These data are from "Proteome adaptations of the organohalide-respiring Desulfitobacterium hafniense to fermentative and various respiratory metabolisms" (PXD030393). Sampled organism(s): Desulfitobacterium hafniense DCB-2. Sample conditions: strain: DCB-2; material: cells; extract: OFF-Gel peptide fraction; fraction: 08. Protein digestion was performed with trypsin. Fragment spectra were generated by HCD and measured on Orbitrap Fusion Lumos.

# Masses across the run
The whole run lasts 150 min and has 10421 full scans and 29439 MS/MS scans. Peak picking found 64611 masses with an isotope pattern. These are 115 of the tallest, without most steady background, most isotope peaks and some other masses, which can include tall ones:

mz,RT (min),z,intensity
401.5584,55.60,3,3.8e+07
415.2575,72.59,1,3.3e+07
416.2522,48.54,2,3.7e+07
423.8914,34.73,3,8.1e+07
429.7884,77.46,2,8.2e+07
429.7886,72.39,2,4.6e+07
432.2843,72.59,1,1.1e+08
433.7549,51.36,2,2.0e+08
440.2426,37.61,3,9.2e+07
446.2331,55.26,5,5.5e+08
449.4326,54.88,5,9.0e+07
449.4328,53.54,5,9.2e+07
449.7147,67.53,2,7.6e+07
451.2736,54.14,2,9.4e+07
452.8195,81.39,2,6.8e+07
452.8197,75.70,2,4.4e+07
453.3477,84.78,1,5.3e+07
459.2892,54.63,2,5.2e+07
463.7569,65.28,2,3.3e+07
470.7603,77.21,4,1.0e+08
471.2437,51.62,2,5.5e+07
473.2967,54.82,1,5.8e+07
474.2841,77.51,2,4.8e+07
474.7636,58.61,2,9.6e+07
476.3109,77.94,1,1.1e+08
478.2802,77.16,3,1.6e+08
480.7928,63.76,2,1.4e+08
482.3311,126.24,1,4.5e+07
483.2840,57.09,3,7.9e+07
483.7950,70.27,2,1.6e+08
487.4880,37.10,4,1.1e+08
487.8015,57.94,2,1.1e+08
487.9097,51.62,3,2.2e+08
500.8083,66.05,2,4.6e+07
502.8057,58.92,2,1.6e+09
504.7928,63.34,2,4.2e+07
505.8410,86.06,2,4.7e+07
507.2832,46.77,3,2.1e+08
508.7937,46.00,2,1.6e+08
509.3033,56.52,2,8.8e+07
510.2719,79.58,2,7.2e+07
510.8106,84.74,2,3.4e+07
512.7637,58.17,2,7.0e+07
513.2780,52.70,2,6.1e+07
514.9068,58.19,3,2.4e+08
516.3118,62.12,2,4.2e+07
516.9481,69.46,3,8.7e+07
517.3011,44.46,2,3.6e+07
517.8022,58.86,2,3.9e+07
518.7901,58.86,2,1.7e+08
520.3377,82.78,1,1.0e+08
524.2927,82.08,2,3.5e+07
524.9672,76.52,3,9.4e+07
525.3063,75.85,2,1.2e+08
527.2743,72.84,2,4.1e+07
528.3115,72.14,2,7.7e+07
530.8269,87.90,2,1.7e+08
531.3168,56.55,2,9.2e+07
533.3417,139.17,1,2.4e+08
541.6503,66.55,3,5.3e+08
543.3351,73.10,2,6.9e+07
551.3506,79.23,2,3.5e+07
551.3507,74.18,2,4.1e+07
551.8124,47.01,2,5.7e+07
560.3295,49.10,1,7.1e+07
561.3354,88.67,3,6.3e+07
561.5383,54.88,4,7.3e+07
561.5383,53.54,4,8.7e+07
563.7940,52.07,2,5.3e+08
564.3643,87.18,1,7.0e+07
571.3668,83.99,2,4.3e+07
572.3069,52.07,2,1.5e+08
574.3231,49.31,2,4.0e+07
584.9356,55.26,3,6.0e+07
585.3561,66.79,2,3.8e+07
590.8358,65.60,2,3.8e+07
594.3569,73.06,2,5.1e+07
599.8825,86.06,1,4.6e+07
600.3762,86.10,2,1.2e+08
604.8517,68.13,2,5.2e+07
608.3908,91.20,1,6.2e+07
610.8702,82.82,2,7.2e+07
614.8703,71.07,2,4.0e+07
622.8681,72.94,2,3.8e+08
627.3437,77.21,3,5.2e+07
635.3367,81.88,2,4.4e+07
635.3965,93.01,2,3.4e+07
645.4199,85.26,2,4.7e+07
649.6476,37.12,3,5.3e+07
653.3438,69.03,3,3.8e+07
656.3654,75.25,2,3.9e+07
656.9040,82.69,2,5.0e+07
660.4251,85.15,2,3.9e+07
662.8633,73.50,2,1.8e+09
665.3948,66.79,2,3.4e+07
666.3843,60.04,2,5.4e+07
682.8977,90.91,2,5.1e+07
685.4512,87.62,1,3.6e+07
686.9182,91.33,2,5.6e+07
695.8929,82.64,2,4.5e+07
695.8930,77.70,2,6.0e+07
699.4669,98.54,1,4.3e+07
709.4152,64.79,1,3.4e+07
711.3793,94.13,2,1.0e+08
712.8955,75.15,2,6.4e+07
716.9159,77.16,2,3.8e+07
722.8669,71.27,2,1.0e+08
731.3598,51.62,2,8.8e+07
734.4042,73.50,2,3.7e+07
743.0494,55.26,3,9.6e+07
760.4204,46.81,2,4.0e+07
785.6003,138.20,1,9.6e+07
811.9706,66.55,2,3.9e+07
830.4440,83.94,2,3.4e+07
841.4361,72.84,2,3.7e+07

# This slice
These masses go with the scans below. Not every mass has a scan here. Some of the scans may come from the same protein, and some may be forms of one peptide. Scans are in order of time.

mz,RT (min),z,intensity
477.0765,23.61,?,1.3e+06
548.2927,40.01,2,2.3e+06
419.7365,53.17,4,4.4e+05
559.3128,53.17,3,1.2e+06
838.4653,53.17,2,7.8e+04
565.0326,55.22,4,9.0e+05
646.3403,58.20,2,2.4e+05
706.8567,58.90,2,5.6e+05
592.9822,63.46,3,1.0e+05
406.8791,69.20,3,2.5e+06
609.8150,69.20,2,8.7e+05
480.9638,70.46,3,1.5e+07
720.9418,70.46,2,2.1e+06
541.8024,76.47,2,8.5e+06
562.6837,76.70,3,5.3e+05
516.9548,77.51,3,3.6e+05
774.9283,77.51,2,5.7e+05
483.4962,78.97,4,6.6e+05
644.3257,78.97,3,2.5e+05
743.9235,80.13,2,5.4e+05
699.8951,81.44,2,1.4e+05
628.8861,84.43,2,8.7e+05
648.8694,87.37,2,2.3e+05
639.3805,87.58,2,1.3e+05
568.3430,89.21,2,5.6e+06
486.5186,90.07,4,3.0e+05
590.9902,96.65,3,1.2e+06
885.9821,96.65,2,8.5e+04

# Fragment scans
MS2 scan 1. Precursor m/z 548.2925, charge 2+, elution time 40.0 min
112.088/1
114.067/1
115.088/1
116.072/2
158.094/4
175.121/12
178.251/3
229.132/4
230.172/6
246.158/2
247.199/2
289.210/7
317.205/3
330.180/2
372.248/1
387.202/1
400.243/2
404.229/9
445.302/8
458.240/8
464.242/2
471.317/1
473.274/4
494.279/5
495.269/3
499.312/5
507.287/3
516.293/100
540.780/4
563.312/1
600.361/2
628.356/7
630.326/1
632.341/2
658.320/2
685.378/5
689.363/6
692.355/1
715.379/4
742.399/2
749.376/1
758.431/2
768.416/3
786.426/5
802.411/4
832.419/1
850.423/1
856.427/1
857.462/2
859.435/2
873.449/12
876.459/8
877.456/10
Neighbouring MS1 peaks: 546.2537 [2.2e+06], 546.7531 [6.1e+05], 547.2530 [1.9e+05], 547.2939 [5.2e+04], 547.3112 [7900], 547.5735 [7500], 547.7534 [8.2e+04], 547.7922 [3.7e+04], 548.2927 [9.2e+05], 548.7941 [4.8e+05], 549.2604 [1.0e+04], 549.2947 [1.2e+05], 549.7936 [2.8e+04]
Matches:
1) [TMT6plex]-SM[Oxidation]VEGTAR	99%
From: Large ribosomal subunit protein uL11 (rplK, B8G1V0)
Interpreted peaks: 112.088 -> immonium R-NH3 | 158.094 -> y(1)-NH3 | 175.121 -> y(1) | 229.132 -> y(2)-NH3 | 230.172 -> tag ion | 246.158 -> y(2) | 289.210 -> a(1) | 317.205 -> b(1) | 330.180 -> y(3)-NH3 | 387.202 -> y(4)-NH3 | 400.243 -> b(2)-CH4SO | 404.229 -> y(4) | 464.242 -> b(2) | 499.312 -> b(3)-CH4SO | 516.293 -> p-CH4SO++ | 563.312 -> b(3) | 628.356 -> b(4)-CH4SO | 632.341 -> y(6) | 685.378 -> b(5)-CH4SO | 692.355 -> b(4) | 715.379 -> y(7)-CH4SO | 749.376 -> b(5) | 786.426 -> b(6)-CH4SO | 832.419 -> b(6)-H2O | 850.423 -> b(6) | 857.462 -> b(7)-CH4SO

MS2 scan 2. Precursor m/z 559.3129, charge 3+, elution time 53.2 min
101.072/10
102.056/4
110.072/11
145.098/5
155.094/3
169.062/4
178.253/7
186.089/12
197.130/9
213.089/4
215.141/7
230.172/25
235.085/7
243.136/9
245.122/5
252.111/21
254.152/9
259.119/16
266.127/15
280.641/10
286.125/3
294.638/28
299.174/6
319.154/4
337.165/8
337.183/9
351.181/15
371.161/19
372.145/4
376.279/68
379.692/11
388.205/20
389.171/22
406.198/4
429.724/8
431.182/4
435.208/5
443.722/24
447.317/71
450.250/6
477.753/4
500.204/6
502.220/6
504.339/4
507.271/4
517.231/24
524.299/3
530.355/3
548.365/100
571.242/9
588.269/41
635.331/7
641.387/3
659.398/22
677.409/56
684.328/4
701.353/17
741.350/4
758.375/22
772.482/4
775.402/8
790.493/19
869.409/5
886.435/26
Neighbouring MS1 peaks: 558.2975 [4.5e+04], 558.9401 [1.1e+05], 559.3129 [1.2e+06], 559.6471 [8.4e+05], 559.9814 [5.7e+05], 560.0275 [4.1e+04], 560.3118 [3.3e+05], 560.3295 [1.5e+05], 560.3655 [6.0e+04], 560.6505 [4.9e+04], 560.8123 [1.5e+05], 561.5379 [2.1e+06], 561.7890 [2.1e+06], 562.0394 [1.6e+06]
Matches:
1) NHHQALGQLETAK[TMT6plex]	99%
From: Integron cassette protein domain-containing protein (Dhaf_3303, B8G2H1)
Interpreted peaks: 101.072 -> immonium Q | 102.056 -> immonium E | 110.072 -> immonium H | 186.089 -> internal GQ | 215.141 -> internal LE-CO | 230.172 -> tag ion | 235.085 -> b(2)-NH3 | 243.136 -> internal LE | 252.111 -> b(2) | 259.119 -> b(4)++ | 266.127 -> internal HQ | 286.125 -> b(5)-NH3++ | 294.638 -> b(5)++ | 299.174 -> internal LGQ | 337.165 -> internal HQA | 351.181 -> b(6)++ | 371.161 -> b(3)-H2O | 372.145 -> b(3)-NH3 | 376.279 -> y(1) | 379.692 -> b(7)++ | 389.171 -> b(3) | 435.208 -> b(8)-NH3++ | 443.722 -> b(8)++ | 447.317 -> y(2) | 450.250 -> internal HQAL | 500.204 -> b(4)-NH3 | 517.231 -> b(4) | 530.355 -> y(3)-H2O | 548.365 -> y(3) | 571.242 -> b(5)-NH3 | 588.269 -> b(5) | 659.398 -> y(4)-H2O | 677.409 -> y(4) | 684.328 -> b(6)-NH3 | 701.353 -> b(6) | 741.350 -> b(7)-NH3 | 758.375 -> b(7) | 772.482 -> y(5)-H2O | 790.493 -> y(5) | 869.409 -> b(8)-NH3 | 886.435 -> b(8)

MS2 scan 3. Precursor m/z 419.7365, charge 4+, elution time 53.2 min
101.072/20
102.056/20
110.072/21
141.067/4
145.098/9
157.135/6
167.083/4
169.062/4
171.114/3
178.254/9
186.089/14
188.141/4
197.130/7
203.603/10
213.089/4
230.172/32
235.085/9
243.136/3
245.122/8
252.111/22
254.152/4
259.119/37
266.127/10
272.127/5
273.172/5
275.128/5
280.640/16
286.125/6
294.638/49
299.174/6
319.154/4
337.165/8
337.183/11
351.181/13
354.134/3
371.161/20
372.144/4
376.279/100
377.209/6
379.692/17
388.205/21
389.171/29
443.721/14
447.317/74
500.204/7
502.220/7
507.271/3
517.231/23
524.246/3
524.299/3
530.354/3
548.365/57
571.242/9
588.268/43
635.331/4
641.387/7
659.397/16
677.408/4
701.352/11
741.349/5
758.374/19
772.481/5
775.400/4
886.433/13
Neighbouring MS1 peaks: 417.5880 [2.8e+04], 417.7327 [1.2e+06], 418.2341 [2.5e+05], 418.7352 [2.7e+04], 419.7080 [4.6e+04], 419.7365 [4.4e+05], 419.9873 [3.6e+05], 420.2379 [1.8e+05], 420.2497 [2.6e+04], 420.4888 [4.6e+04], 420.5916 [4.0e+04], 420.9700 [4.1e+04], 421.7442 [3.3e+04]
Same neutral mass as scan 2, at another charge and at about the same time. The peaks in common include that scan's b(7), b(7)++, b(8), b(8)++, y(1), y(2), y(3) and y(4).
Matches:
1) NHHQALGQLETAK[TMT6plex]	99%
From: Integron cassette protein domain-containing protein (Dhaf_3303, B8G2H1)
Interpreted peaks: 101.072 -> immonium Q | 102.056 -> immonium E | 110.072 -> immonium H | 171.114 -> internal LG | 186.089 -> internal GQ | 230.172 -> tag ion | 235.085 -> b(2)-NH3 | 243.136 -> internal LE | 252.111 -> b(2) | 259.119 -> b(4)++ | 266.127 -> internal HQ | 275.128 -> internal HH | 286.125 -> b(5)-NH3++ | 294.638 -> b(5)++ | 299.174 -> internal LGQ | 337.165 -> internal HQA | 351.181 -> b(6)++ | 371.161 -> b(3)-H2O | 372.144 -> b(3)-NH3 | 376.279 -> y(1) | 379.692 -> b(7)++ | 389.171 -> b(3) | 443.721 -> b(8)++ | 447.317 -> y(2) | 500.204 -> b(4)-NH3 | 517.231 -> b(4) | 530.354 -> y(3)-H2O | 548.365 -> y(3) | 571.242 -> b(5)-NH3 | 588.268 -> b(5) | 659.397 -> y(4)-H2O | 677.408 -> y(4) | 701.352 -> b(6) | 741.349 -> b(7)-NH3 | 758.374 -> b(7) | 772.481 -> y(5)-H2O | 886.433 -> b(8)

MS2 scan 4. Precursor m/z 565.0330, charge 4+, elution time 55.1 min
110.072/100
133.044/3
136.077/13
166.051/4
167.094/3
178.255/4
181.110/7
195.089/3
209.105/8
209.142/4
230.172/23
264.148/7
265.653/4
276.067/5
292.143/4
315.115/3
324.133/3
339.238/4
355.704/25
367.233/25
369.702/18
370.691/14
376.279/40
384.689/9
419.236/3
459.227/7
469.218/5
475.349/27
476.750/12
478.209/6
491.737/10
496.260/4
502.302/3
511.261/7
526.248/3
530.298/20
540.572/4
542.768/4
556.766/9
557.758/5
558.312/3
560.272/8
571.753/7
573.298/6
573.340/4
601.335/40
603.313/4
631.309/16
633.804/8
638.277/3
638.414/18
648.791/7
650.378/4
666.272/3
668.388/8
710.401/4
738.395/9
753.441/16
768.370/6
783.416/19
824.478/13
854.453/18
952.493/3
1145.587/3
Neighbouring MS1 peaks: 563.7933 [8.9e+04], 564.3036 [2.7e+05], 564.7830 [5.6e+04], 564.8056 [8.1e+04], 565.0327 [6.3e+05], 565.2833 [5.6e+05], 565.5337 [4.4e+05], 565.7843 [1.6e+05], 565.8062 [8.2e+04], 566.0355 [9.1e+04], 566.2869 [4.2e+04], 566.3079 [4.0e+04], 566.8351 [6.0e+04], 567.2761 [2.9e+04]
Matches:
1) [TMT6plex]-HYAHEDC[Carbamidomethyl]PGHADYVK[TMT6plex]	75%
Interpreted peaks: 110.072 -> immonium H | 133.044 -> immonium C(cam) | 136.077 -> immonium Y | 167.094 -> internal GH-CO | 181.110 -> internal AH-CO | 195.089 -> internal GH | 209.105 -> internal AH | 230.172 -> tag ion | 265.653 -> b(2)++ | 276.067 -> internal DC[Carbamidomethyl] | 292.143 -> internal PGH | 315.115 -> internal C[Carbamidomethyl]PG | 324.133 -> internal HAD | 339.238 -> a(1) | 367.233 -> b(1) | 369.702 -> b(4)++ | 376.279 -> y(1) | 475.349 -> y(2) | 478.209 -> internal PGHAD | 491.737 -> b(6)++ | 502.302 -> a(2) | 530.298 -> b(2) | 540.572 -> b(12)+++ | 558.312 -> y(8)++ | 571.753 -> b(7)++ | 573.340 -> a(3) | 601.335 -> b(3) | 638.414 -> y(3) | 648.791 -> b(9)++ | 710.401 -> a(4) | 738.395 -> b(4) | 753.441 -> y(4) | 824.478 -> y(5)

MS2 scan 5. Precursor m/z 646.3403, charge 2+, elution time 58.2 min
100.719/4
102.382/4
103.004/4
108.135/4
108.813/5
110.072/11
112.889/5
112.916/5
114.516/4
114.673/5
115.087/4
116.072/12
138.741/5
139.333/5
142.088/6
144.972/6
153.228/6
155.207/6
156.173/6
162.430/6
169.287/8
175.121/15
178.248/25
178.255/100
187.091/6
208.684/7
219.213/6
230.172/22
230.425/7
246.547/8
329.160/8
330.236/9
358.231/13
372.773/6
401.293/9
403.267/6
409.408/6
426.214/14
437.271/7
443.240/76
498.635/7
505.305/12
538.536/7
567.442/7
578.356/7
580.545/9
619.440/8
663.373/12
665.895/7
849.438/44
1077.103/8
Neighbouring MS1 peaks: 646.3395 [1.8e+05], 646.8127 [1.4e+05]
Matches:
1) [TMT6plex]-GAFTGADPNGR	98%
From: Sigma54 specific transcriptional regulator, Fis family (Dhaf_2964, B8FYR4)
Interpreted peaks: 175.121 -> y(1) | 230.172 -> tag ion | 329.160 -> y(3)-NH3 | 330.236 -> a(2) | 358.231 -> b(2) | 426.214 -> y(4)-NH3 | 443.240 -> y(4) | 505.305 -> b(3) | 663.373 -> b(5) | 849.438 -> b(7)

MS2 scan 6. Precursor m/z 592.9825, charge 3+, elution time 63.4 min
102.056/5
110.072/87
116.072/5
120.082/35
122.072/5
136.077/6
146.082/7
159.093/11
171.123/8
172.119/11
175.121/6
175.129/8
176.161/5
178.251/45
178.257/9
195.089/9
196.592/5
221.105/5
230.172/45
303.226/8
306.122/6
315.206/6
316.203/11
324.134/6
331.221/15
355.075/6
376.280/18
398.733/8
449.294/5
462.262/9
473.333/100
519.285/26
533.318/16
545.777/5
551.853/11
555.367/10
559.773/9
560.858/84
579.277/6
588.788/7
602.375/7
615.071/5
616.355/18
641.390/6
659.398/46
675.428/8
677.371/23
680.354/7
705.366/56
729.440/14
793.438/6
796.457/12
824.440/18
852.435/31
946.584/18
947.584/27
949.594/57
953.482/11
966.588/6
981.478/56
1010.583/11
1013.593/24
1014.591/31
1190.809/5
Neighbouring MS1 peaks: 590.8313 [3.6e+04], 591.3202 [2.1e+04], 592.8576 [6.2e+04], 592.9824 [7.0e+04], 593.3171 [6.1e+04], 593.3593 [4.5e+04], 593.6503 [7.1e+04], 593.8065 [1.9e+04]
Matches:
1) [TMT6plex]-TMGWFEHGEPK[TMT6plex]	99%
From: Uroporphyrinogen decarboxylase (URO-D) domain-containing protein (Dhaf_0721, B8FVZ9)
Interpreted peaks: 102.056 -> immonium E | 110.072 -> immonium H | 120.082 -> immonium F | 159.093 -> immonium W | 195.089 -> internal HG | 230.172 -> tag ion | 303.226 -> a(1) | 306.122 -> internal EHG-H2O | 324.134 -> internal EHG | 331.221 -> b(1) | 376.280 -> y(1) | 398.733 -> y(5)++ | 462.262 -> b(2) | 473.333 -> y(2) | 519.285 -> b(3) | 559.773 -> b(7)++ | 579.277 -> b(8)-H2O++ | 602.375 -> y(3) | 641.390 -> y(4)-H2O | 659.398 -> y(4) | 677.371 -> a(4) | 705.366 -> b(4) | 796.457 -> y(5) | 824.440 -> a(5) | 852.435 -> b(5) | 953.482 -> a(6) | 981.478 -> b(6)

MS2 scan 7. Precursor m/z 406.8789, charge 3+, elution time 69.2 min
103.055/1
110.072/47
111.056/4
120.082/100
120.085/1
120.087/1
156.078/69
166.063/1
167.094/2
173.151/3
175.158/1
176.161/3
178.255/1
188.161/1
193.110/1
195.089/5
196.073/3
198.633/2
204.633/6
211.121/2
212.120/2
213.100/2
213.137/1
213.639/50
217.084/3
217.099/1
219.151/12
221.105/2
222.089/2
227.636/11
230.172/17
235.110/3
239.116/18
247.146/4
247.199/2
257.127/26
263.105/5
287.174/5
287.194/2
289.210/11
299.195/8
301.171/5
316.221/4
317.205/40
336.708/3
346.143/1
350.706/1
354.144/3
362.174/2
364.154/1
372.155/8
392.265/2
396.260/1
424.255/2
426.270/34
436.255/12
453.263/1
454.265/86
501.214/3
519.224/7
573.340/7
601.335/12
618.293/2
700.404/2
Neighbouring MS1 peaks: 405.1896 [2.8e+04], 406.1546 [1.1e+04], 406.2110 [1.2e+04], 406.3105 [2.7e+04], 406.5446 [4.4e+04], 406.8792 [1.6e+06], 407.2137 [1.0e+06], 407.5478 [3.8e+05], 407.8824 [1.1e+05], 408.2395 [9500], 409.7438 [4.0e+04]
Matches:
1) [TMT6plex]-SHFVFDTH	99%
From: Anti-sigma factor antagonist (Dhaf_4431, B8FVN4)
Interpreted peaks: 110.072 -> immonium H | 120.082 -> immonium F | 156.078 -> y(1) | 217.084 -> internal DT | 219.151 -> internal FV-CO | 227.636 -> b(2)++ | 230.172 -> tag ion | 235.110 -> internal FD-CO | 239.116 -> y(2)-H2O | 247.146 -> internal FV | 257.127 -> y(2) | 263.105 -> internal FD | 289.210 -> a(1) | 301.171 -> b(3)++ | 317.205 -> b(1) | 346.143 -> internal FDT-H2O | 350.706 -> b(4)++ | 354.144 -> y(3)-H2O | 362.174 -> internal VFD | 364.154 -> internal FDT | 372.155 -> y(3) | 426.270 -> a(2) | 436.255 -> b(2)-H2O | 454.265 -> b(2) | 501.214 -> y(4)-H2O | 519.224 -> y(4) | 573.340 -> a(3) | 601.335 -> b(3) | 618.293 -> y(5) | 700.404 -> b(4)

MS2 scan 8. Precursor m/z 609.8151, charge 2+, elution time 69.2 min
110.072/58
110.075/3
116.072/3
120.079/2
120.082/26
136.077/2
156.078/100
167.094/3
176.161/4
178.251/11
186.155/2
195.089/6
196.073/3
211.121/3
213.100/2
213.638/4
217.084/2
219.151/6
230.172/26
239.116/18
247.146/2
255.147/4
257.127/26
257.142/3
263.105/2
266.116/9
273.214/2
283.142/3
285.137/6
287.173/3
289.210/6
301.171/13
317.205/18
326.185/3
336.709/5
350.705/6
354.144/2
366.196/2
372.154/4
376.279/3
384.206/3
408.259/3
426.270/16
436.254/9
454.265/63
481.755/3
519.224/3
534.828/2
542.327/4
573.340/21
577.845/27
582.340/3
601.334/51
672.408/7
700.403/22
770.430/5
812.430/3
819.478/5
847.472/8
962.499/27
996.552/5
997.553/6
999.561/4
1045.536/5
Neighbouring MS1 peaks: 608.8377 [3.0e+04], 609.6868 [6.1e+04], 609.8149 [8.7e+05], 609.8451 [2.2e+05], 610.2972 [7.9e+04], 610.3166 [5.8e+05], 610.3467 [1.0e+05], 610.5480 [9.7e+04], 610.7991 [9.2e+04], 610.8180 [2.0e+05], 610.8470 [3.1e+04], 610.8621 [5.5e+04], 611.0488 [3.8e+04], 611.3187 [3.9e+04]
Same neutral mass as scan 7, in a different charge state and at about the same time. Shared peaks include that scan's b(2), b(3), b(4), b(4)++, y(1), y(2), y(3) and y(4).
Matches:
1) [TMT6plex]-SHFVFDTH	99%
From: Anti-sigma factor antagonist (Dhaf_4431, B8FVN4)
Interpreted peaks: 110.072 -> immonium H | 120.082 -> immonium F | 156.078 -> y(1) | 217.084 -> internal DT | 219.151 -> internal FV-CO | 230.172 -> tag ion | 239.116 -> y(2)-H2O | 247.146 -> internal FV | 257.127 -> y(2) | 257.142 -> internal HF-CO | 263.105 -> internal FD | 285.137 -> internal HF | 289.210 -> a(1) | 317.205 -> b(1) | 350.705 -> b(4)++ | 354.144 -> y(3)-H2O | 372.154 -> y(3) | 384.206 -> internal HFV | 426.270 -> a(2) | 436.254 -> b(2)-H2O | 454.265 -> b(2) | 481.755 -> b(6)++ | 519.224 -> y(4) | 573.340 -> a(3) | 601.334 -> b(3) | 672.408 -> a(4) | 700.403 -> b(4) | 819.478 -> a(5) | 847.472 -> b(5) | 962.499 -> b(6) | 1045.536 -> b(7)-H2O

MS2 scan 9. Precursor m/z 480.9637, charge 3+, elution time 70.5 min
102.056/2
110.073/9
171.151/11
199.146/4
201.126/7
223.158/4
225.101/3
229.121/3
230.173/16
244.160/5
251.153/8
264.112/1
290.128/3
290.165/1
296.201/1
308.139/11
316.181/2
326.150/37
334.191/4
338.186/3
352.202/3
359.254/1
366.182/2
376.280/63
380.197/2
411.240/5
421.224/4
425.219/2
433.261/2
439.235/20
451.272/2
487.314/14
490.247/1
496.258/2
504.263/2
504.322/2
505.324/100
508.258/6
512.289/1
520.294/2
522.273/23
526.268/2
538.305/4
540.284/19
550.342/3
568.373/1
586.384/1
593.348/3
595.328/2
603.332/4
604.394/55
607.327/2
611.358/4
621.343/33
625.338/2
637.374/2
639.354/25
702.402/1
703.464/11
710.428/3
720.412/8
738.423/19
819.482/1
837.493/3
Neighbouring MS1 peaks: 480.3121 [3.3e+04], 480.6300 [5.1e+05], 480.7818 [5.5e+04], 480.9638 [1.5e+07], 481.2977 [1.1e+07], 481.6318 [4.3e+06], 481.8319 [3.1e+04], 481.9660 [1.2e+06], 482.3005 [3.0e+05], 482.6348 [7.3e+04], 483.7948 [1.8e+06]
Matches:
1) TSHITVVVVEK[TMT6plex]	99%
From: Large ribosomal subunit protein uL22 (rplV, B8G1X1)
Interpreted peaks: 102.056 -> immonium E | 110.073 -> immonium H | 171.151 -> internal VV-CO | 199.146 -> internal VV | 201.126 -> internal TV | 223.158 -> internal HI-CO | 225.101 -> internal SH | 229.121 -> internal VE | 230.173 -> tag ion | 244.160 -> y(2)-H2O++ | 251.153 -> internal HI | 308.139 -> b(3)-H2O | 326.150 -> b(3) | 334.191 -> internal HIT-H2O | 338.186 -> internal SHI | 352.202 -> internal HIT | 359.254 -> y(1)-NH3 | 376.280 -> y(1) | 411.240 -> a(4) | 421.224 -> b(4)-H2O | 439.235 -> b(4) | 451.272 -> internal HITV | 487.314 -> y(2)-H2O | 505.324 -> y(2) | 512.289 -> a(5) | 522.273 -> b(5)-H2O | 540.284 -> b(5) | 586.384 -> y(3)-H2O | 604.394 -> y(3) | 611.358 -> a(6) | 621.343 -> b(6)-H2O | 639.354 -> b(6) | 703.464 -> y(4) | 710.428 -> a(7) | 720.412 -> b(7)-H2O | 738.423 -> b(7) | 819.482 -> b(8)-H2O | 837.493 -> b(8)

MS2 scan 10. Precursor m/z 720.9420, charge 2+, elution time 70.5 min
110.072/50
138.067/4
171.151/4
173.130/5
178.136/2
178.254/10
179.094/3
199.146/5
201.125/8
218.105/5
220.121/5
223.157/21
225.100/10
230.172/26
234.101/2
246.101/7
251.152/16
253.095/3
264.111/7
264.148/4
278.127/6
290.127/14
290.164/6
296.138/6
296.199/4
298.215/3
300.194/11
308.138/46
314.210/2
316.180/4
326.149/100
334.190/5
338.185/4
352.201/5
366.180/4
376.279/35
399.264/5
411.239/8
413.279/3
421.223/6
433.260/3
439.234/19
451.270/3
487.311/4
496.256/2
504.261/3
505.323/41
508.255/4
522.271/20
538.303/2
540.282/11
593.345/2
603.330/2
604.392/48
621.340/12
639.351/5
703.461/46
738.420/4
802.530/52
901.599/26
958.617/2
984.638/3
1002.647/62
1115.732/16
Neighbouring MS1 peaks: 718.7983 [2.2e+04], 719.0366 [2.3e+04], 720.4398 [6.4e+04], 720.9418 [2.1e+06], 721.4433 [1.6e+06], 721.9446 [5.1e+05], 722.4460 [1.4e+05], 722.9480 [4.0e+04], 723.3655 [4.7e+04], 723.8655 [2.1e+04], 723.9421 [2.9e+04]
The same neutral mass as scan 9, at another charge and at about the same time. Shared peaks include that scan's b(4), b(5), b(6), b(7), y(1), y(2), y(3) and y(4).
Matches:
1) TSHITVVVVEK[TMT6plex]	99%
From: Large ribosomal subunit protein uL22 (rplV, B8G1X1)
Interpreted peaks: 110.072 -> immonium H | 171.151 -> internal VV-CO | 173.130 -> internal TV-CO | 199.146 -> internal VV | 201.125 -> internal TV | 223.157 -> internal HI-CO | 225.100 -> internal SH | 230.172 -> tag ion | 251.152 -> internal HI | 296.199 -> internal ITV-H2O | 298.215 -> internal VVV | 300.194 -> internal TVV | 308.138 -> b(3)-H2O | 314.210 -> internal ITV | 326.149 -> b(3) | 334.190 -> internal HIT-H2O | 338.185 -> internal SHI | 352.201 -> internal HIT | 376.279 -> y(1) | 399.264 -> internal TVVV | 411.239 -> a(4) | 413.279 -> internal ITVV | 421.223 -> b(4)-H2O | 439.234 -> b(4) | 451.270 -> internal HITV | 487.311 -> y(2)-H2O | 505.323 -> y(2) | 522.271 -> b(5)-H2O | 540.282 -> b(5) | 604.392 -> y(3) | 621.340 -> b(6)-H2O | 639.351 -> b(6) | 703.461 -> y(4) | 738.420 -> b(7) | 802.530 -> y(5) | 901.599 -> y(6) | 984.638 -> y(7)-H2O | 1002.647 -> y(7) | 1115.732 -> y(8)

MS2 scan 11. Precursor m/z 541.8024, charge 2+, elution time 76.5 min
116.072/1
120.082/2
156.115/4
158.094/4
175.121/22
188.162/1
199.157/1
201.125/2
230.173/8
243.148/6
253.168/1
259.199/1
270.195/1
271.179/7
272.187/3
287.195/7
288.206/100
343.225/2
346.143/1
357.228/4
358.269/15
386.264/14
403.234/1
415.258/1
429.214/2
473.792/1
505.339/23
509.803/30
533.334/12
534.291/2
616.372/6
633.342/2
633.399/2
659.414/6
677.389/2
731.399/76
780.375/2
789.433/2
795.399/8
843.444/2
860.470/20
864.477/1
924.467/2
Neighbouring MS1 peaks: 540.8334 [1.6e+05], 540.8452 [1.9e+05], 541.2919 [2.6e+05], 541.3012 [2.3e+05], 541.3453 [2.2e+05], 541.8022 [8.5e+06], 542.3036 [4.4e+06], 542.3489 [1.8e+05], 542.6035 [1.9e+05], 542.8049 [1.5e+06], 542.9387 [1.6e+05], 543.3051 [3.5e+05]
Matches:
1) [TMT6plex]-GVFM[Oxidation]DIR	90%
From: Uroporphyrinogen decarboxylase (URO-D) domain-containing protein (Dhaf_0721, B8FVZ9)
Interpreted peaks: 120.082 -> immonium F | 158.094 -> y(1)-NH3 | 175.121 -> y(1) | 230.173 -> tag ion | 259.199 -> a(1) | 270.195 -> y(2)-H2O | 271.179 -> y(2)-NH3 | 287.195 -> b(1) | 288.206 -> y(2) | 358.269 -> a(2) | 386.264 -> b(2) | 403.234 -> y(3) | 505.339 -> a(3) | 509.803 -> p-CH4SO++ | 533.334 -> b(3) | 616.372 -> b(4)-CH4SO | 633.342 -> y(5)-CH4SO | 731.399 -> b(5)-CH4SO | 795.399 -> b(5)

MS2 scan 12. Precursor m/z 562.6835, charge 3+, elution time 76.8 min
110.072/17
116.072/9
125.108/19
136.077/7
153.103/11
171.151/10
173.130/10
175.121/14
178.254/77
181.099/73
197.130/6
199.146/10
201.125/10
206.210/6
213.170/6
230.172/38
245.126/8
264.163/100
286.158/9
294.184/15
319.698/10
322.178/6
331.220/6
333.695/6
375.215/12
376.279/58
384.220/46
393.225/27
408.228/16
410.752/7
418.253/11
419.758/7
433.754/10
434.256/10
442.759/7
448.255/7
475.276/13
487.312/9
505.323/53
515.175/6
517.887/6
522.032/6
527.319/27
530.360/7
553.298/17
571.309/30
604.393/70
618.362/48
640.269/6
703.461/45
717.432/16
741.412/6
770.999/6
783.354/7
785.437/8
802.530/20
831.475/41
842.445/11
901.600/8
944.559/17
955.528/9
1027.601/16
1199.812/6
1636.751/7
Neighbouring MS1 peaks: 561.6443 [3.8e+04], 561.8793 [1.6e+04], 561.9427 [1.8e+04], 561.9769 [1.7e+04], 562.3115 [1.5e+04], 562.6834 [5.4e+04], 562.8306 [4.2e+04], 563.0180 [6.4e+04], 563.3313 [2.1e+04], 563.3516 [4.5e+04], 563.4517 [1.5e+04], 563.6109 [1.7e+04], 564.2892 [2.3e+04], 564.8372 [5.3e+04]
Against scan 10, the neutral mass is about 245.16 Da heavier. The peaks in common include that scan's y(1), y(2), y(3), y(4), y(5) and y(6). Moved by the same mass: scan 10's b(3) to 571.309, b(5) to 785.437.
Matches:
1) [TMT6plex]-TSH[Oxidation]ITVVVVEK[TMT6plex]	90%
From: Large ribosomal subunit protein uL22 (rplV, B8G1X1)
Interpreted peaks: 110.072 -> immonium H | 230.172 -> tag ion | 286.158 -> b(3)++ | 294.184 -> y(3)-NH3++ | 331.220 -> b(1) | 333.695 -> b(4)-H2O++ | 376.279 -> y(1) | 384.220 -> b(5)-H2O++ | 393.225 -> b(5)++ | 418.253 -> b(2) | 433.754 -> b(6)-H2O++ | 434.256 -> b(6)-H2O++ isotope | 442.759 -> b(6)++ | 487.312 -> y(2)-H2O | 505.323 -> y(2) | 553.298 -> b(3)-H2O | 571.309 -> b(3) | 604.393 -> y(3) | 703.461 -> y(4) | 785.437 -> b(5) | 802.530 -> y(5) | 901.600 -> y(6)

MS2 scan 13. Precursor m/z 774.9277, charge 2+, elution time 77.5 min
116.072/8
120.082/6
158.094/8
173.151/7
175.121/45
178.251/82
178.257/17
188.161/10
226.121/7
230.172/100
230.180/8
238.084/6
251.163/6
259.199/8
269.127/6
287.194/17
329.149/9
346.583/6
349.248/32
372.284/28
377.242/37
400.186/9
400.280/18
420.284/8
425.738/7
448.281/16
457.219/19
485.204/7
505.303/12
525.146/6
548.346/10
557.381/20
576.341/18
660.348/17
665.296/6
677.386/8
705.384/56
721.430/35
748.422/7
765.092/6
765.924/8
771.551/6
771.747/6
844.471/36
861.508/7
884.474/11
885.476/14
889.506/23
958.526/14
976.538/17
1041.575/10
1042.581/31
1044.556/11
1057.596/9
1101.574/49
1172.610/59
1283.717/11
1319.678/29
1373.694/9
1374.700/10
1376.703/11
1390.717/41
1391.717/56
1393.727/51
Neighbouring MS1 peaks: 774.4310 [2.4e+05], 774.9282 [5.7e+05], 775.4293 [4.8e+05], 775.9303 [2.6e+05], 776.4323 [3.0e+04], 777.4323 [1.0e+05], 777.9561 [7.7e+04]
Matches:
1) [TMT6plex]-FAGAEAISVNGQR	99%
From: DUF881 domain-containing protein (Dhaf_0148, B8FZD3)
Interpreted peaks: 120.082 -> immonium F | 158.094 -> y(1)-NH3 | 175.121 -> y(1) | 230.172 -> tag ion | 329.149 -> internal AGAE | 349.248 -> a(1) | 377.242 -> b(1) | 420.284 -> a(2) | 448.281 -> b(2) | 457.219 -> y(4)-NH3 | 505.303 -> b(3) | 548.346 -> a(4) | 576.341 -> b(4) | 660.348 -> y(6) | 677.386 -> a(5) | 705.384 -> b(5) | 765.924 -> p-H2O++ | 844.471 -> y(8) | 861.508 -> a(7) | 889.506 -> b(7) | 958.526 -> b(8)-H2O | 976.538 -> b(8) | 1044.556 -> y(10) | 1057.596 -> b(9)-H2O | 1101.574 -> y(11) | 1172.610 -> y(12)

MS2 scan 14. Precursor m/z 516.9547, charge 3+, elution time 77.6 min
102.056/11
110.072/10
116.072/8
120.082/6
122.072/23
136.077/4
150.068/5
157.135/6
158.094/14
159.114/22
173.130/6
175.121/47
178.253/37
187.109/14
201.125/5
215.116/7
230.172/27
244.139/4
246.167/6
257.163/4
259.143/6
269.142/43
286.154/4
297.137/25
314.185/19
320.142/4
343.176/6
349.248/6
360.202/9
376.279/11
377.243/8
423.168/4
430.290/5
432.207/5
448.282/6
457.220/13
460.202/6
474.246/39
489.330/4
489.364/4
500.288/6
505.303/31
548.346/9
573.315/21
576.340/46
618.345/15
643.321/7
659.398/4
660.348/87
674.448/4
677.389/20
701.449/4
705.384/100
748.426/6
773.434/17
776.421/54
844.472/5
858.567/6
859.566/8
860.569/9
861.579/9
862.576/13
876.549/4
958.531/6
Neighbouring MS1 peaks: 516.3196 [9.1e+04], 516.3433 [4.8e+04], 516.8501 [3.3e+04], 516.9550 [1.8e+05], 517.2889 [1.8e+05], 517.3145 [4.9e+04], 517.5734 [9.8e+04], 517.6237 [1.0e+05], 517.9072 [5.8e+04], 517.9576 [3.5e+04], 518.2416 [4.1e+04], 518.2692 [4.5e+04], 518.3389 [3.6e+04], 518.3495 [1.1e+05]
Same neutral mass as scan 13, at another charge and at about the same time. The peaks in common include that scan's b(1), b(2), b(3), b(4), b(5), y(1), y(6) and y(8).
Matches:
1) [TMT6plex]-FAGAEAISVNGQR	99%
From: DUF881 domain-containing protein (Dhaf_0148, B8FZD3)
Interpreted peaks: 102.056 -> immonium E | 120.082 -> immonium F | 158.094 -> y(1)-NH3 | 159.114 -> internal SV-CO | 173.130 -> internal IS-CO | 175.121 -> y(1) | 187.109 -> internal SV | 201.125 -> internal IS | 230.172 -> tag ion | 286.154 -> y(2)-NH3 | 343.176 -> y(3)-NH3 | 349.248 -> a(1) | 360.202 -> y(3) | 377.243 -> b(1) | 448.282 -> b(2) | 457.220 -> y(4)-NH3 | 474.246 -> y(4) | 505.303 -> b(3) | 548.346 -> a(4) | 573.315 -> y(5) | 576.340 -> b(4) | 643.321 -> y(6)-NH3 | 660.348 -> y(6) | 677.389 -> a(5) | 705.384 -> b(5) | 748.426 -> a(6) | 773.434 -> y(7) | 776.421 -> b(6) | 844.472 -> y(8) | 958.531 -> b(8)-H2O

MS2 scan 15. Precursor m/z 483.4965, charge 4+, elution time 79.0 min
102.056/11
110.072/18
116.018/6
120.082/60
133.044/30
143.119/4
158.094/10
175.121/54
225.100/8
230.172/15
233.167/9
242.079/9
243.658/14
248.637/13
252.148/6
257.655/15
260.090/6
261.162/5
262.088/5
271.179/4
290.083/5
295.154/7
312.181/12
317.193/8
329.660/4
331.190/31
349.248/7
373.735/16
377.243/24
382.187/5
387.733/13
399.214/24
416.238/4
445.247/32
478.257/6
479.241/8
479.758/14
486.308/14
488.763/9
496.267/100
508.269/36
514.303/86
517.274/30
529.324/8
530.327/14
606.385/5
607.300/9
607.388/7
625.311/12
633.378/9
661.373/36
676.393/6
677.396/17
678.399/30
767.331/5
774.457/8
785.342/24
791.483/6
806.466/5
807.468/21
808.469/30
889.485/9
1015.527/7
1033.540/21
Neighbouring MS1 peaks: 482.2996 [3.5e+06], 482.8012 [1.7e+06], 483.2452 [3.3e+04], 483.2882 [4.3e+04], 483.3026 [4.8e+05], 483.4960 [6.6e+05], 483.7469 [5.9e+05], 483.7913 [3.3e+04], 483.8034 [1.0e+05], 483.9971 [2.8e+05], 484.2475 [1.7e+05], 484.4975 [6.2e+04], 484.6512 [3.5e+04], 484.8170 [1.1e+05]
Matches:
1) [TMT6plex]-FHFIDSGIC[Carbamidomethyl]EPSHR	99%
From: Phosphatidylserine decarboxylase proenzyme (psd, B8FQ96)
Interpreted peaks: 102.056 -> immonium E | 110.072 -> immonium H | 120.082 -> immonium F | 133.044 -> immonium C(cam) | 158.094 -> y(1)-NH3 | 175.121 -> y(1) | 225.100 -> internal SH | 230.172 -> tag ion | 233.167 -> internal FI-CO | 242.079 -> internal DSG-H2O | 248.637 -> y(4)++ | 257.655 -> b(2)++ | 260.090 -> internal DSG | 261.162 -> internal FI | 262.088 -> internal C[Carbamidomethyl]E-CO | 290.083 -> internal C[Carbamidomethyl]E | 295.154 -> y(2)-NH3 | 312.181 -> y(2) | 331.190 -> b(3)++ | 349.248 -> a(1) | 377.243 -> b(1) | 382.187 -> y(3)-NH3 | 387.733 -> b(4)++ | 399.214 -> y(3) | 445.247 -> b(5)++ | 478.257 -> y(4)-H2O | 479.241 -> p-NH3++++ | 479.758 -> b(6)-H2O++ | 486.308 -> a(2) | 488.763 -> b(6)++ | 496.267 -> y(4) | 508.269 -> b(7)-H2O++ | 514.303 -> b(2) | 517.274 -> b(7)++ | 607.300 -> y(5)-H2O | 625.311 -> y(5) | 633.378 -> a(3) | 661.373 -> b(3) | 767.331 -> y(6)-H2O | 774.457 -> b(4) | 785.342 -> y(6) | 889.485 -> b(5) | 1015.527 -> b(7)-H2O | 1033.540 -> b(7)

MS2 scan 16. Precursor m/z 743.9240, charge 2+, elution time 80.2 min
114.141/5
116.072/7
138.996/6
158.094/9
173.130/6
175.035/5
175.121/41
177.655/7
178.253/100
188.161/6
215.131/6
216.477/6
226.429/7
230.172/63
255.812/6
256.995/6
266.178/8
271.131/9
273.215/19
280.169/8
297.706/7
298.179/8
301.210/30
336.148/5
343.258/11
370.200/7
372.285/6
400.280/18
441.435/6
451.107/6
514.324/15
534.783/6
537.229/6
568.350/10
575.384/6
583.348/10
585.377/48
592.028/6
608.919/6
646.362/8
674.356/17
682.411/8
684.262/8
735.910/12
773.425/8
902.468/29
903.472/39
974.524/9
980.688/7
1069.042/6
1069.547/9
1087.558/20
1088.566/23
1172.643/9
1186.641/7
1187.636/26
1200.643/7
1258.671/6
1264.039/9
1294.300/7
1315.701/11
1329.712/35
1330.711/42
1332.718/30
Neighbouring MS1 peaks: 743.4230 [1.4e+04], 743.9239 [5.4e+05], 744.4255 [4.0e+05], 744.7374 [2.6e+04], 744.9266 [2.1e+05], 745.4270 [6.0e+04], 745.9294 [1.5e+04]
Matches:
1) [TMT6plex]-AVNC[Carbamidomethyl]VEPSLIR	99%
From: Metal-dependent carboxypeptidase (Dhaf_2889, B8FXJ3)
Interpreted peaks: 158.094 -> y(1)-NH3 | 175.121 -> y(1) | 230.172 -> tag ion | 273.215 -> a(1) | 280.169 -> internal PSL-H2O | 298.179 -> internal PSL | 301.210 -> b(1) | 372.285 -> a(2) | 400.280 -> b(2) | 514.324 -> b(3) | 568.350 -> y(5)-NH3 | 585.377 -> y(5) | 646.362 -> a(4) | 674.356 -> b(4) | 773.425 -> b(5) | 902.468 -> b(6) | 1069.547 -> y(9)-H2O | 1087.558 -> y(9) | 1088.566 -> y(9) isotope | 1186.641 -> y(10)

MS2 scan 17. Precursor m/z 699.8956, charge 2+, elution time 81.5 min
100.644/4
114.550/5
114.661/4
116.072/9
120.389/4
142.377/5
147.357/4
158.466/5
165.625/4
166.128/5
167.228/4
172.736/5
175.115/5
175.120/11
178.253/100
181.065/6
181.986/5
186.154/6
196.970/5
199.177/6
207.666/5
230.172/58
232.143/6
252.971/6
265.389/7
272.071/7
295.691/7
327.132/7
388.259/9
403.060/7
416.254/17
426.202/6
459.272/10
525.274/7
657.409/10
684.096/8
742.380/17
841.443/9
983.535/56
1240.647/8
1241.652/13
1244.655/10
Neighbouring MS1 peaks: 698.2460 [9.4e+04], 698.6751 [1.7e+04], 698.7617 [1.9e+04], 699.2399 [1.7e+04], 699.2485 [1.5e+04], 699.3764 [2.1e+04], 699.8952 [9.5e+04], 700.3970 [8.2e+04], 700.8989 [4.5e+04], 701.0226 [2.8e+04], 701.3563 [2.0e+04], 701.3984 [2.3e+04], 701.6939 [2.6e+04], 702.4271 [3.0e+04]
Matches:
1) [TMT6plex]-WPNDVVVQGR	99%
From: Bifunctional ligase/repressor BirA (birA, B8FZE4)
Interpreted peaks: 175.120 -> y(1) | 230.172 -> tag ion | 232.143 -> y(2) | 327.132 -> internal PND | 388.259 -> a(1) | 416.254 -> b(1) | 426.202 -> internal PNDV | 459.272 -> y(4) | 525.274 -> internal PNDVV | 657.409 -> y(6) | 742.380 -> b(4) | 841.443 -> b(5) | 983.535 -> y(9)

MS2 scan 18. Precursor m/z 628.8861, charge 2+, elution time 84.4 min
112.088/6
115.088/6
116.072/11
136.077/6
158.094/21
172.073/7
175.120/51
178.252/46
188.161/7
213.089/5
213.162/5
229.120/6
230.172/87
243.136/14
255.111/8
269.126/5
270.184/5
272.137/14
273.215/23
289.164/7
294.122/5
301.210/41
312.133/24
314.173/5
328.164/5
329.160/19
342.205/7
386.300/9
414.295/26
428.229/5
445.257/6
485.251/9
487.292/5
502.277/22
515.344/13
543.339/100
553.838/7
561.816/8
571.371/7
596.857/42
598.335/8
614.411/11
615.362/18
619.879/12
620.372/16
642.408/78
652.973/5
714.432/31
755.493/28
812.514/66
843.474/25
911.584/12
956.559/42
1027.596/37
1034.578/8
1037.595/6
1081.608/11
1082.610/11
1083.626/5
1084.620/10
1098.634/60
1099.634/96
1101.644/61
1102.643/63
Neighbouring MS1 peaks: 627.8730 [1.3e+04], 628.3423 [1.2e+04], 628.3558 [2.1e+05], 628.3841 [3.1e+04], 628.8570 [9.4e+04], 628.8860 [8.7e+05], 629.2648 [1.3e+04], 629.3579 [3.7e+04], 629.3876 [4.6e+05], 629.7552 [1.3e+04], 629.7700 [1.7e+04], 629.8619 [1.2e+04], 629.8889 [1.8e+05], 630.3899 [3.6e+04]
Matches:
1) [TMT6plex]-ALEVIGVGNR	99%
From: Cell division ATP-binding protein FtsE (ftsE, B8FYY5)
Interpreted peaks: 112.088 -> immonium R-NH3 | 158.094 -> y(1)-NH3 | 172.073 -> internal GN | 175.120 -> y(1) | 213.162 -> internal VI | 229.120 -> internal EV | 230.172 -> tag ion | 243.136 -> internal LE | 270.184 -> internal VIG | 272.137 -> y(2)-NH3 | 273.215 -> a(1) | 289.164 -> y(2) | 301.210 -> b(1) | 328.164 -> internal GVGN | 329.160 -> y(3)-NH3 | 342.205 -> internal LEV | 386.300 -> a(2) | 414.295 -> b(2) | 428.229 -> y(4)-NH3 | 445.257 -> y(4) | 485.251 -> y(5)-NH3 | 502.277 -> y(5) | 515.344 -> a(3) | 543.339 -> b(3) | 598.335 -> y(6)-NH3 | 614.411 -> a(4) | 615.362 -> y(6) | 619.879 -> p-H2O++ | 620.372 -> p-NH3++ | 642.408 -> b(4) | 714.432 -> y(7) | 755.493 -> b(5) | 812.514 -> b(6) | 843.474 -> y(8) | 911.584 -> b(7) | 956.559 -> y(9)

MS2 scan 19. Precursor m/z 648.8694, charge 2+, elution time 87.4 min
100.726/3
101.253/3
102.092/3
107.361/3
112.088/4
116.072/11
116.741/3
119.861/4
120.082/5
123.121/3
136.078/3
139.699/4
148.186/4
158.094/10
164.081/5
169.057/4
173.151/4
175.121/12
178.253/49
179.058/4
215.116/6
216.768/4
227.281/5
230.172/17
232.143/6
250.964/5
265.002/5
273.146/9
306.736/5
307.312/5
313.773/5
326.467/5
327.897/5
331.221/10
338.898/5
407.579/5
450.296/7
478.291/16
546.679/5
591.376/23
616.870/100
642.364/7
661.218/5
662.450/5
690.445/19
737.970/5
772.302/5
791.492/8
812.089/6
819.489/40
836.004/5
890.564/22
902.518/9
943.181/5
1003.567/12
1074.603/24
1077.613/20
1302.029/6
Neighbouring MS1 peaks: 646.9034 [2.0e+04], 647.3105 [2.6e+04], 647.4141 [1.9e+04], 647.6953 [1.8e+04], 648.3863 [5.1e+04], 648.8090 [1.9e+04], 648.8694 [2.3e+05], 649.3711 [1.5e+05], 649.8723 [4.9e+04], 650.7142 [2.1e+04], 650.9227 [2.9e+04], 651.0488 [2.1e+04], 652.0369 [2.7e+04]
Matches:
1) [TMT6plex]-TFLVEVM[Oxidation]GR	99%
From: ATP-dependent 6-phosphofructokinase (pfkA, B8FYU5)
Interpreted peaks: 112.088 -> immonium R-NH3 | 120.082 -> immonium F | 158.094 -> y(1)-NH3 | 175.121 -> y(1) | 215.116 -> y(2)-NH3 | 230.172 -> tag ion | 232.143 -> y(2) | 331.221 -> b(1) | 450.296 -> a(2) | 478.291 -> b(2) | 591.376 -> b(3) | 616.870 -> p-CH4SO++ | 642.364 -> y(6)-CH4SO | 662.450 -> a(4) | 690.445 -> b(4) | 791.492 -> a(5) | 819.489 -> b(5) | 902.518 -> y(8)-CH4SO

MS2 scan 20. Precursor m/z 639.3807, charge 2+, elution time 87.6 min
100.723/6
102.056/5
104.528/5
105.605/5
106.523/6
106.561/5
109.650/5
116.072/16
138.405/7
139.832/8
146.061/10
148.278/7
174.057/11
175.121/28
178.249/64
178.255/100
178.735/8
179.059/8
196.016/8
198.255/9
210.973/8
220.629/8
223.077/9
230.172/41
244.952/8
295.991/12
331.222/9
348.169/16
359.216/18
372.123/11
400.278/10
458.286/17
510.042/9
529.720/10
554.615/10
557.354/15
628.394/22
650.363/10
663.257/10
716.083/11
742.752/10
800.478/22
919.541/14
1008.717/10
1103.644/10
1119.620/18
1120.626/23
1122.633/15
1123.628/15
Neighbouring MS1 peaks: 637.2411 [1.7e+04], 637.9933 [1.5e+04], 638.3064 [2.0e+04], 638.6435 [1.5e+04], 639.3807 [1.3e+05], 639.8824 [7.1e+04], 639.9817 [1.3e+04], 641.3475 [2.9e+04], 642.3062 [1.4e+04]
Matches:
1) [TMT6plex]-EVVATAIW[Trp->Kynurenin]R	90%
From: Sigma54 specific transcriptional regulator, Fis family (Dhaf_2964, B8FYR4)
Interpreted peaks: 102.056 -> immonium E | 175.121 -> y(1) | 230.172 -> tag ion | 331.222 -> a(1) | 348.169 -> y(2)-NH3 | 359.216 -> b(1) | 458.286 -> b(2) | 557.354 -> b(3) | 628.394 -> b(4) | 650.363 -> y(5) | 800.478 -> b(6) | 919.541 -> y(8) | 1103.644 -> b(8)

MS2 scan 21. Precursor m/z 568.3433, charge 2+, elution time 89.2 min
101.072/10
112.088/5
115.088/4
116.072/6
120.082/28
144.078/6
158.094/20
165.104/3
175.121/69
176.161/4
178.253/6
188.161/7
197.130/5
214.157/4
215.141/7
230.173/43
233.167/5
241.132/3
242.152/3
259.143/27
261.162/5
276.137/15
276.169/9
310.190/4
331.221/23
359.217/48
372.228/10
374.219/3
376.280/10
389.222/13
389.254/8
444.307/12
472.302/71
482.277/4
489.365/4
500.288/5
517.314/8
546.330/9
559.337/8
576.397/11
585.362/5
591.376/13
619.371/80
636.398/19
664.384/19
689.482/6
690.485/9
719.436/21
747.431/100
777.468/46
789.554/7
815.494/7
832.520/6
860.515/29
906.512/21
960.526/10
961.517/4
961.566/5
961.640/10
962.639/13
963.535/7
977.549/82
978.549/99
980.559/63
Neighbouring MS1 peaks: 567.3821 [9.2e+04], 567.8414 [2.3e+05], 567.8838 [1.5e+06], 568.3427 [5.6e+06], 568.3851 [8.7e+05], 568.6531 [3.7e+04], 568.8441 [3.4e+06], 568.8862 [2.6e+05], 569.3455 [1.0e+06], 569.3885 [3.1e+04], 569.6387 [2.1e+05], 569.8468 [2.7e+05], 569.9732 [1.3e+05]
Matches:
1) [TMT6plex]-ELFQLTR	99%
From: Anti-sigma factor antagonist (Dhaf_4431, B8FVN4)
Interpreted peaks: 101.072 -> immonium Q | 112.088 -> immonium R-NH3 | 120.082 -> immonium F | 158.094 -> y(1)-NH3 | 175.121 -> y(1) | 197.130 -> internal LT-H2O | 214.157 -> internal QL-CO | 215.141 -> internal LT | 230.173 -> tag ion | 233.167 -> internal LF-CO | 242.152 -> internal QL | 259.143 -> y(2)-NH3 | 261.162 -> internal LF | 276.137 -> internal FQ | 276.169 -> y(2) | 331.221 -> a(1) | 359.217 -> b(1) | 372.228 -> y(3)-NH3 | 389.222 -> internal LFQ | 389.254 -> y(3) | 444.307 -> a(2) | 472.302 -> b(2) | 500.288 -> y(4)-NH3 | 517.314 -> y(4) | 559.337 -> p-H2O++ | 591.376 -> a(3) | 619.371 -> b(3) | 664.384 -> y(5) | 719.436 -> a(4) | 747.431 -> b(4) | 777.468 -> y(6) | 832.520 -> a(5) | 860.515 -> b(5) | 961.566 -> b(6)

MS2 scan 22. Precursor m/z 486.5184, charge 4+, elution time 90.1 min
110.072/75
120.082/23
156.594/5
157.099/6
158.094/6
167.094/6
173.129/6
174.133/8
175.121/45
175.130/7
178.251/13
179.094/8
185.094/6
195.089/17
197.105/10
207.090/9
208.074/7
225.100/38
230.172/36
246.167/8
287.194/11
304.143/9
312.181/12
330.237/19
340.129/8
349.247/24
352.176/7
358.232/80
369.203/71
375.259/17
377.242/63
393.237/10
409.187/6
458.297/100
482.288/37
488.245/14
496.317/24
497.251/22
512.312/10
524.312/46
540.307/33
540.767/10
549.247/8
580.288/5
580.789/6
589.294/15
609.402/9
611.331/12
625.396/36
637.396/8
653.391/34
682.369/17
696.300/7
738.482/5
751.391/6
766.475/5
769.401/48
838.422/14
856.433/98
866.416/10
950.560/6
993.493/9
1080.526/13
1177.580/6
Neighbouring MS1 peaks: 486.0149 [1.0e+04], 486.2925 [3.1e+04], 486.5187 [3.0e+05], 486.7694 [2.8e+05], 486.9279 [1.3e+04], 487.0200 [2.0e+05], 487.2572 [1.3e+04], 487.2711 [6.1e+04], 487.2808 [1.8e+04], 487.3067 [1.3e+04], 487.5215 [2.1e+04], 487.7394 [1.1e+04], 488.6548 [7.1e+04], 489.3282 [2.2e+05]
Matches: no reliable match

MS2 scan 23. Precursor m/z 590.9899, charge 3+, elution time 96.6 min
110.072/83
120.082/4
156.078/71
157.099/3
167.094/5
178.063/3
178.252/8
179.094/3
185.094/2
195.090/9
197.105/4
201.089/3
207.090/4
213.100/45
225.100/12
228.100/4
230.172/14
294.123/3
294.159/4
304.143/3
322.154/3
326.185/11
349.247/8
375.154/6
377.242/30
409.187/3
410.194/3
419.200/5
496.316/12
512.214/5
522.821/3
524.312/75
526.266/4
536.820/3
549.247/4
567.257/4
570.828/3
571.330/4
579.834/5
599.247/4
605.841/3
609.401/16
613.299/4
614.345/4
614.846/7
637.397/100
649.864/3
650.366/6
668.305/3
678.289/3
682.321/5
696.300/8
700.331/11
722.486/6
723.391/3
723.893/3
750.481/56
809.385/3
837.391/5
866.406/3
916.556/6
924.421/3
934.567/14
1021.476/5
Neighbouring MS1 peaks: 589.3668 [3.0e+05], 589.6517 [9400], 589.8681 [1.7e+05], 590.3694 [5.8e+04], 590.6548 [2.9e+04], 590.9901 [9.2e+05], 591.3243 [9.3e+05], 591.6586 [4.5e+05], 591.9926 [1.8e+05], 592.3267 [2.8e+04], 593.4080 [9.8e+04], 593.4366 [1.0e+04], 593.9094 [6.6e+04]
Matches:
1) [TMT6plex]-FFLIPSHSSAEIGH	99%
From: Nicotinate-nucleotide--dimethylbenzimidazole phosphoribosyltransferase (cobT, B8G2F3)
Interpreted peaks: 110.072 -> immonium H | 120.082 -> immonium F | 156.078 -> y(1) | 157.099 -> internal PS-CO | 185.094 -> internal PS | 195.090 -> y(2)-H2O | 197.105 -> internal SH-CO | 201.089 -> internal AE | 207.090 -> internal SH-H2O | 213.100 -> y(2) | 225.100 -> internal SH | 230.172 -> tag ion | 304.143 -> internal PSH-H2O | 322.154 -> internal PSH | 326.185 -> y(3) | 349.247 -> a(1) | 375.154 -> internal SSAE | 377.242 -> b(1) | 409.187 -> internal PSHS | 410.194 -> y(8)-H2O++ | 419.200 -> y(8)++ | 496.316 -> a(2) | 524.312 -> b(2) | 526.266 -> y(5) | 567.257 -> internal PSHSSA | 570.828 -> b(8)-H2O++ | 571.330 -> b(8)-H2O++ isotope | 579.834 -> b(8)++ | 609.401 -> a(3) | 613.299 -> y(6) | 614.345 -> b(9)-H2O++ | 637.397 -> b(3) | 649.864 -> b(10)-H2O++ | 682.321 -> y(7)-H2O | 700.331 -> y(7) | 722.486 -> a(4) | 723.391 -> b(11)++ | 723.893 -> b(11)++ isotope | 750.481 -> b(4) | 837.391 -> y(8) | 916.556 -> b(6)-H2O | 924.421 -> y(9) | 934.567 -> b(6) | 1021.476 -> y(10)

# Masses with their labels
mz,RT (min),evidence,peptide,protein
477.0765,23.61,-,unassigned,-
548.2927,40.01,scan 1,[TMT6plex]-SM[Oxidation]VEGTAR,rplK
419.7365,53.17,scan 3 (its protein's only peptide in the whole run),NHHQALGQLETAK[TMT6plex],Integron cassette protein domain-containing protein (B8G2H1) (rests on one peptide)
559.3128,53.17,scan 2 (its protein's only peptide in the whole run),NHHQALGQLETAK[TMT6plex],Integron cassette protein domain-containing protein (B8G2H1) (rests on one peptide)
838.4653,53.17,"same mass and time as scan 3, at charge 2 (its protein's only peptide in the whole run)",NHHQALGQLETAK[TMT6plex],Integron cassette protein domain-containing protein (B8G2H1) (rests on one peptide)
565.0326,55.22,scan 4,[TMT6plex]-HYAHEDC[Carbamidomethyl]PGHADYVK[TMT6plex] (uncertain),-
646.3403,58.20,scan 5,[TMT6plex]-GAFTGADPNGR,"Sigma54 specific transcriptional regulator, Fis family (B8FYR4)"
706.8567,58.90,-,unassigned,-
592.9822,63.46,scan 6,[TMT6plex]-TMGWFEHGEPK[TMT6plex],Uroporphyrinogen decarboxylase (URO-D) domain-containing protein (B8FVZ9)
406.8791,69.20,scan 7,[TMT6plex]-SHFVFDTH,Anti-sigma factor antagonist (B8FVN4)
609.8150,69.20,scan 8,[TMT6plex]-SHFVFDTH,Anti-sigma factor antagonist (B8FVN4)
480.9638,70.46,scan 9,TSHITVVVVEK[TMT6plex],rplV
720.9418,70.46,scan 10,TSHITVVVVEK[TMT6plex],rplV
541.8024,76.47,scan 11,[TMT6plex]-GVFM[Oxidation]DIR,Uroporphyrinogen decarboxylase (URO-D) domain-containing protein (B8FVZ9)
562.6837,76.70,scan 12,[TMT6plex]-TSH[Oxidation]ITVVVVEK[TMT6plex],rplV
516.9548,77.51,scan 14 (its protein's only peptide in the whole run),[TMT6plex]-FAGAEAISVNGQR,DUF881 domain-containing protein (B8FZD3) (rests on one peptide)
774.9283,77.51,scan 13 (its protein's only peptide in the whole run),[TMT6plex]-FAGAEAISVNGQR,DUF881 domain-containing protein (B8FZD3) (rests on one peptide)
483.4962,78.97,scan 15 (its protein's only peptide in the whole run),[TMT6plex]-FHFIDSGIC[Carbamidomethyl]EPSHR,psd (rests on one peptide)
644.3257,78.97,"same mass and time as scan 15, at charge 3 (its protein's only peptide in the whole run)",[TMT6plex]-FHFIDSGIC[Carbamidomethyl]EPSHR,psd (rests on one peptide)
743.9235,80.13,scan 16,[TMT6plex]-AVNC[Carbamidomethyl]VEPSLIR,Metal-dependent carboxypeptidase (B8FXJ3)
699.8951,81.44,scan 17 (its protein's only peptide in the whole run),[TMT6plex]-WPNDVVVQGR,birA (rests on one peptide)
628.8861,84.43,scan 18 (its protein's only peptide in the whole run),[TMT6plex]-ALEVIGVGNR,ftsE (rests on one peptide)
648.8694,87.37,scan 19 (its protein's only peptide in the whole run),[TMT6plex]-TFLVEVM[Oxidation]GR,pfkA (rests on one peptide)
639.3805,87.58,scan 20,[TMT6plex]-EVVATAIW[Trp->Kynurenin]R,"Sigma54 specific transcriptional regulator, Fis family (B8FYR4)"
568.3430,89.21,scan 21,[TMT6plex]-ELFQLTR,Anti-sigma factor antagonist (B8FVN4)
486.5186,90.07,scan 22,unassigned,-
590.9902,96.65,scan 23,[TMT6plex]-FFLIPSHSSAEIGH,cobT
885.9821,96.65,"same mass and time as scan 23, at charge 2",[TMT6plex]-FFLIPSHSSAEIGH,cobT

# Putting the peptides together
- Scans 5 and 20: 2 peptides of Sigma54 specific transcriptional regulator, Fis family (Dhaf_2964, B8FYR4). These scans cover residues 303-311 and 343-353 of its 590 residues.
- Scans 6 and 11: 2 peptides of Uroporphyrinogen decarboxylase (URO-D) domain-containing protein (Dhaf_0721, B8FVZ9). These scans cover residues 199-205 and 302-312 of its 391 residues.
- Scans 7, 8 and 21: 2 peptides of Anti-sigma factor antagonist (Dhaf_4431, B8FVN4). These scans cover residues 41-48 and 86-92 of its 100 residues.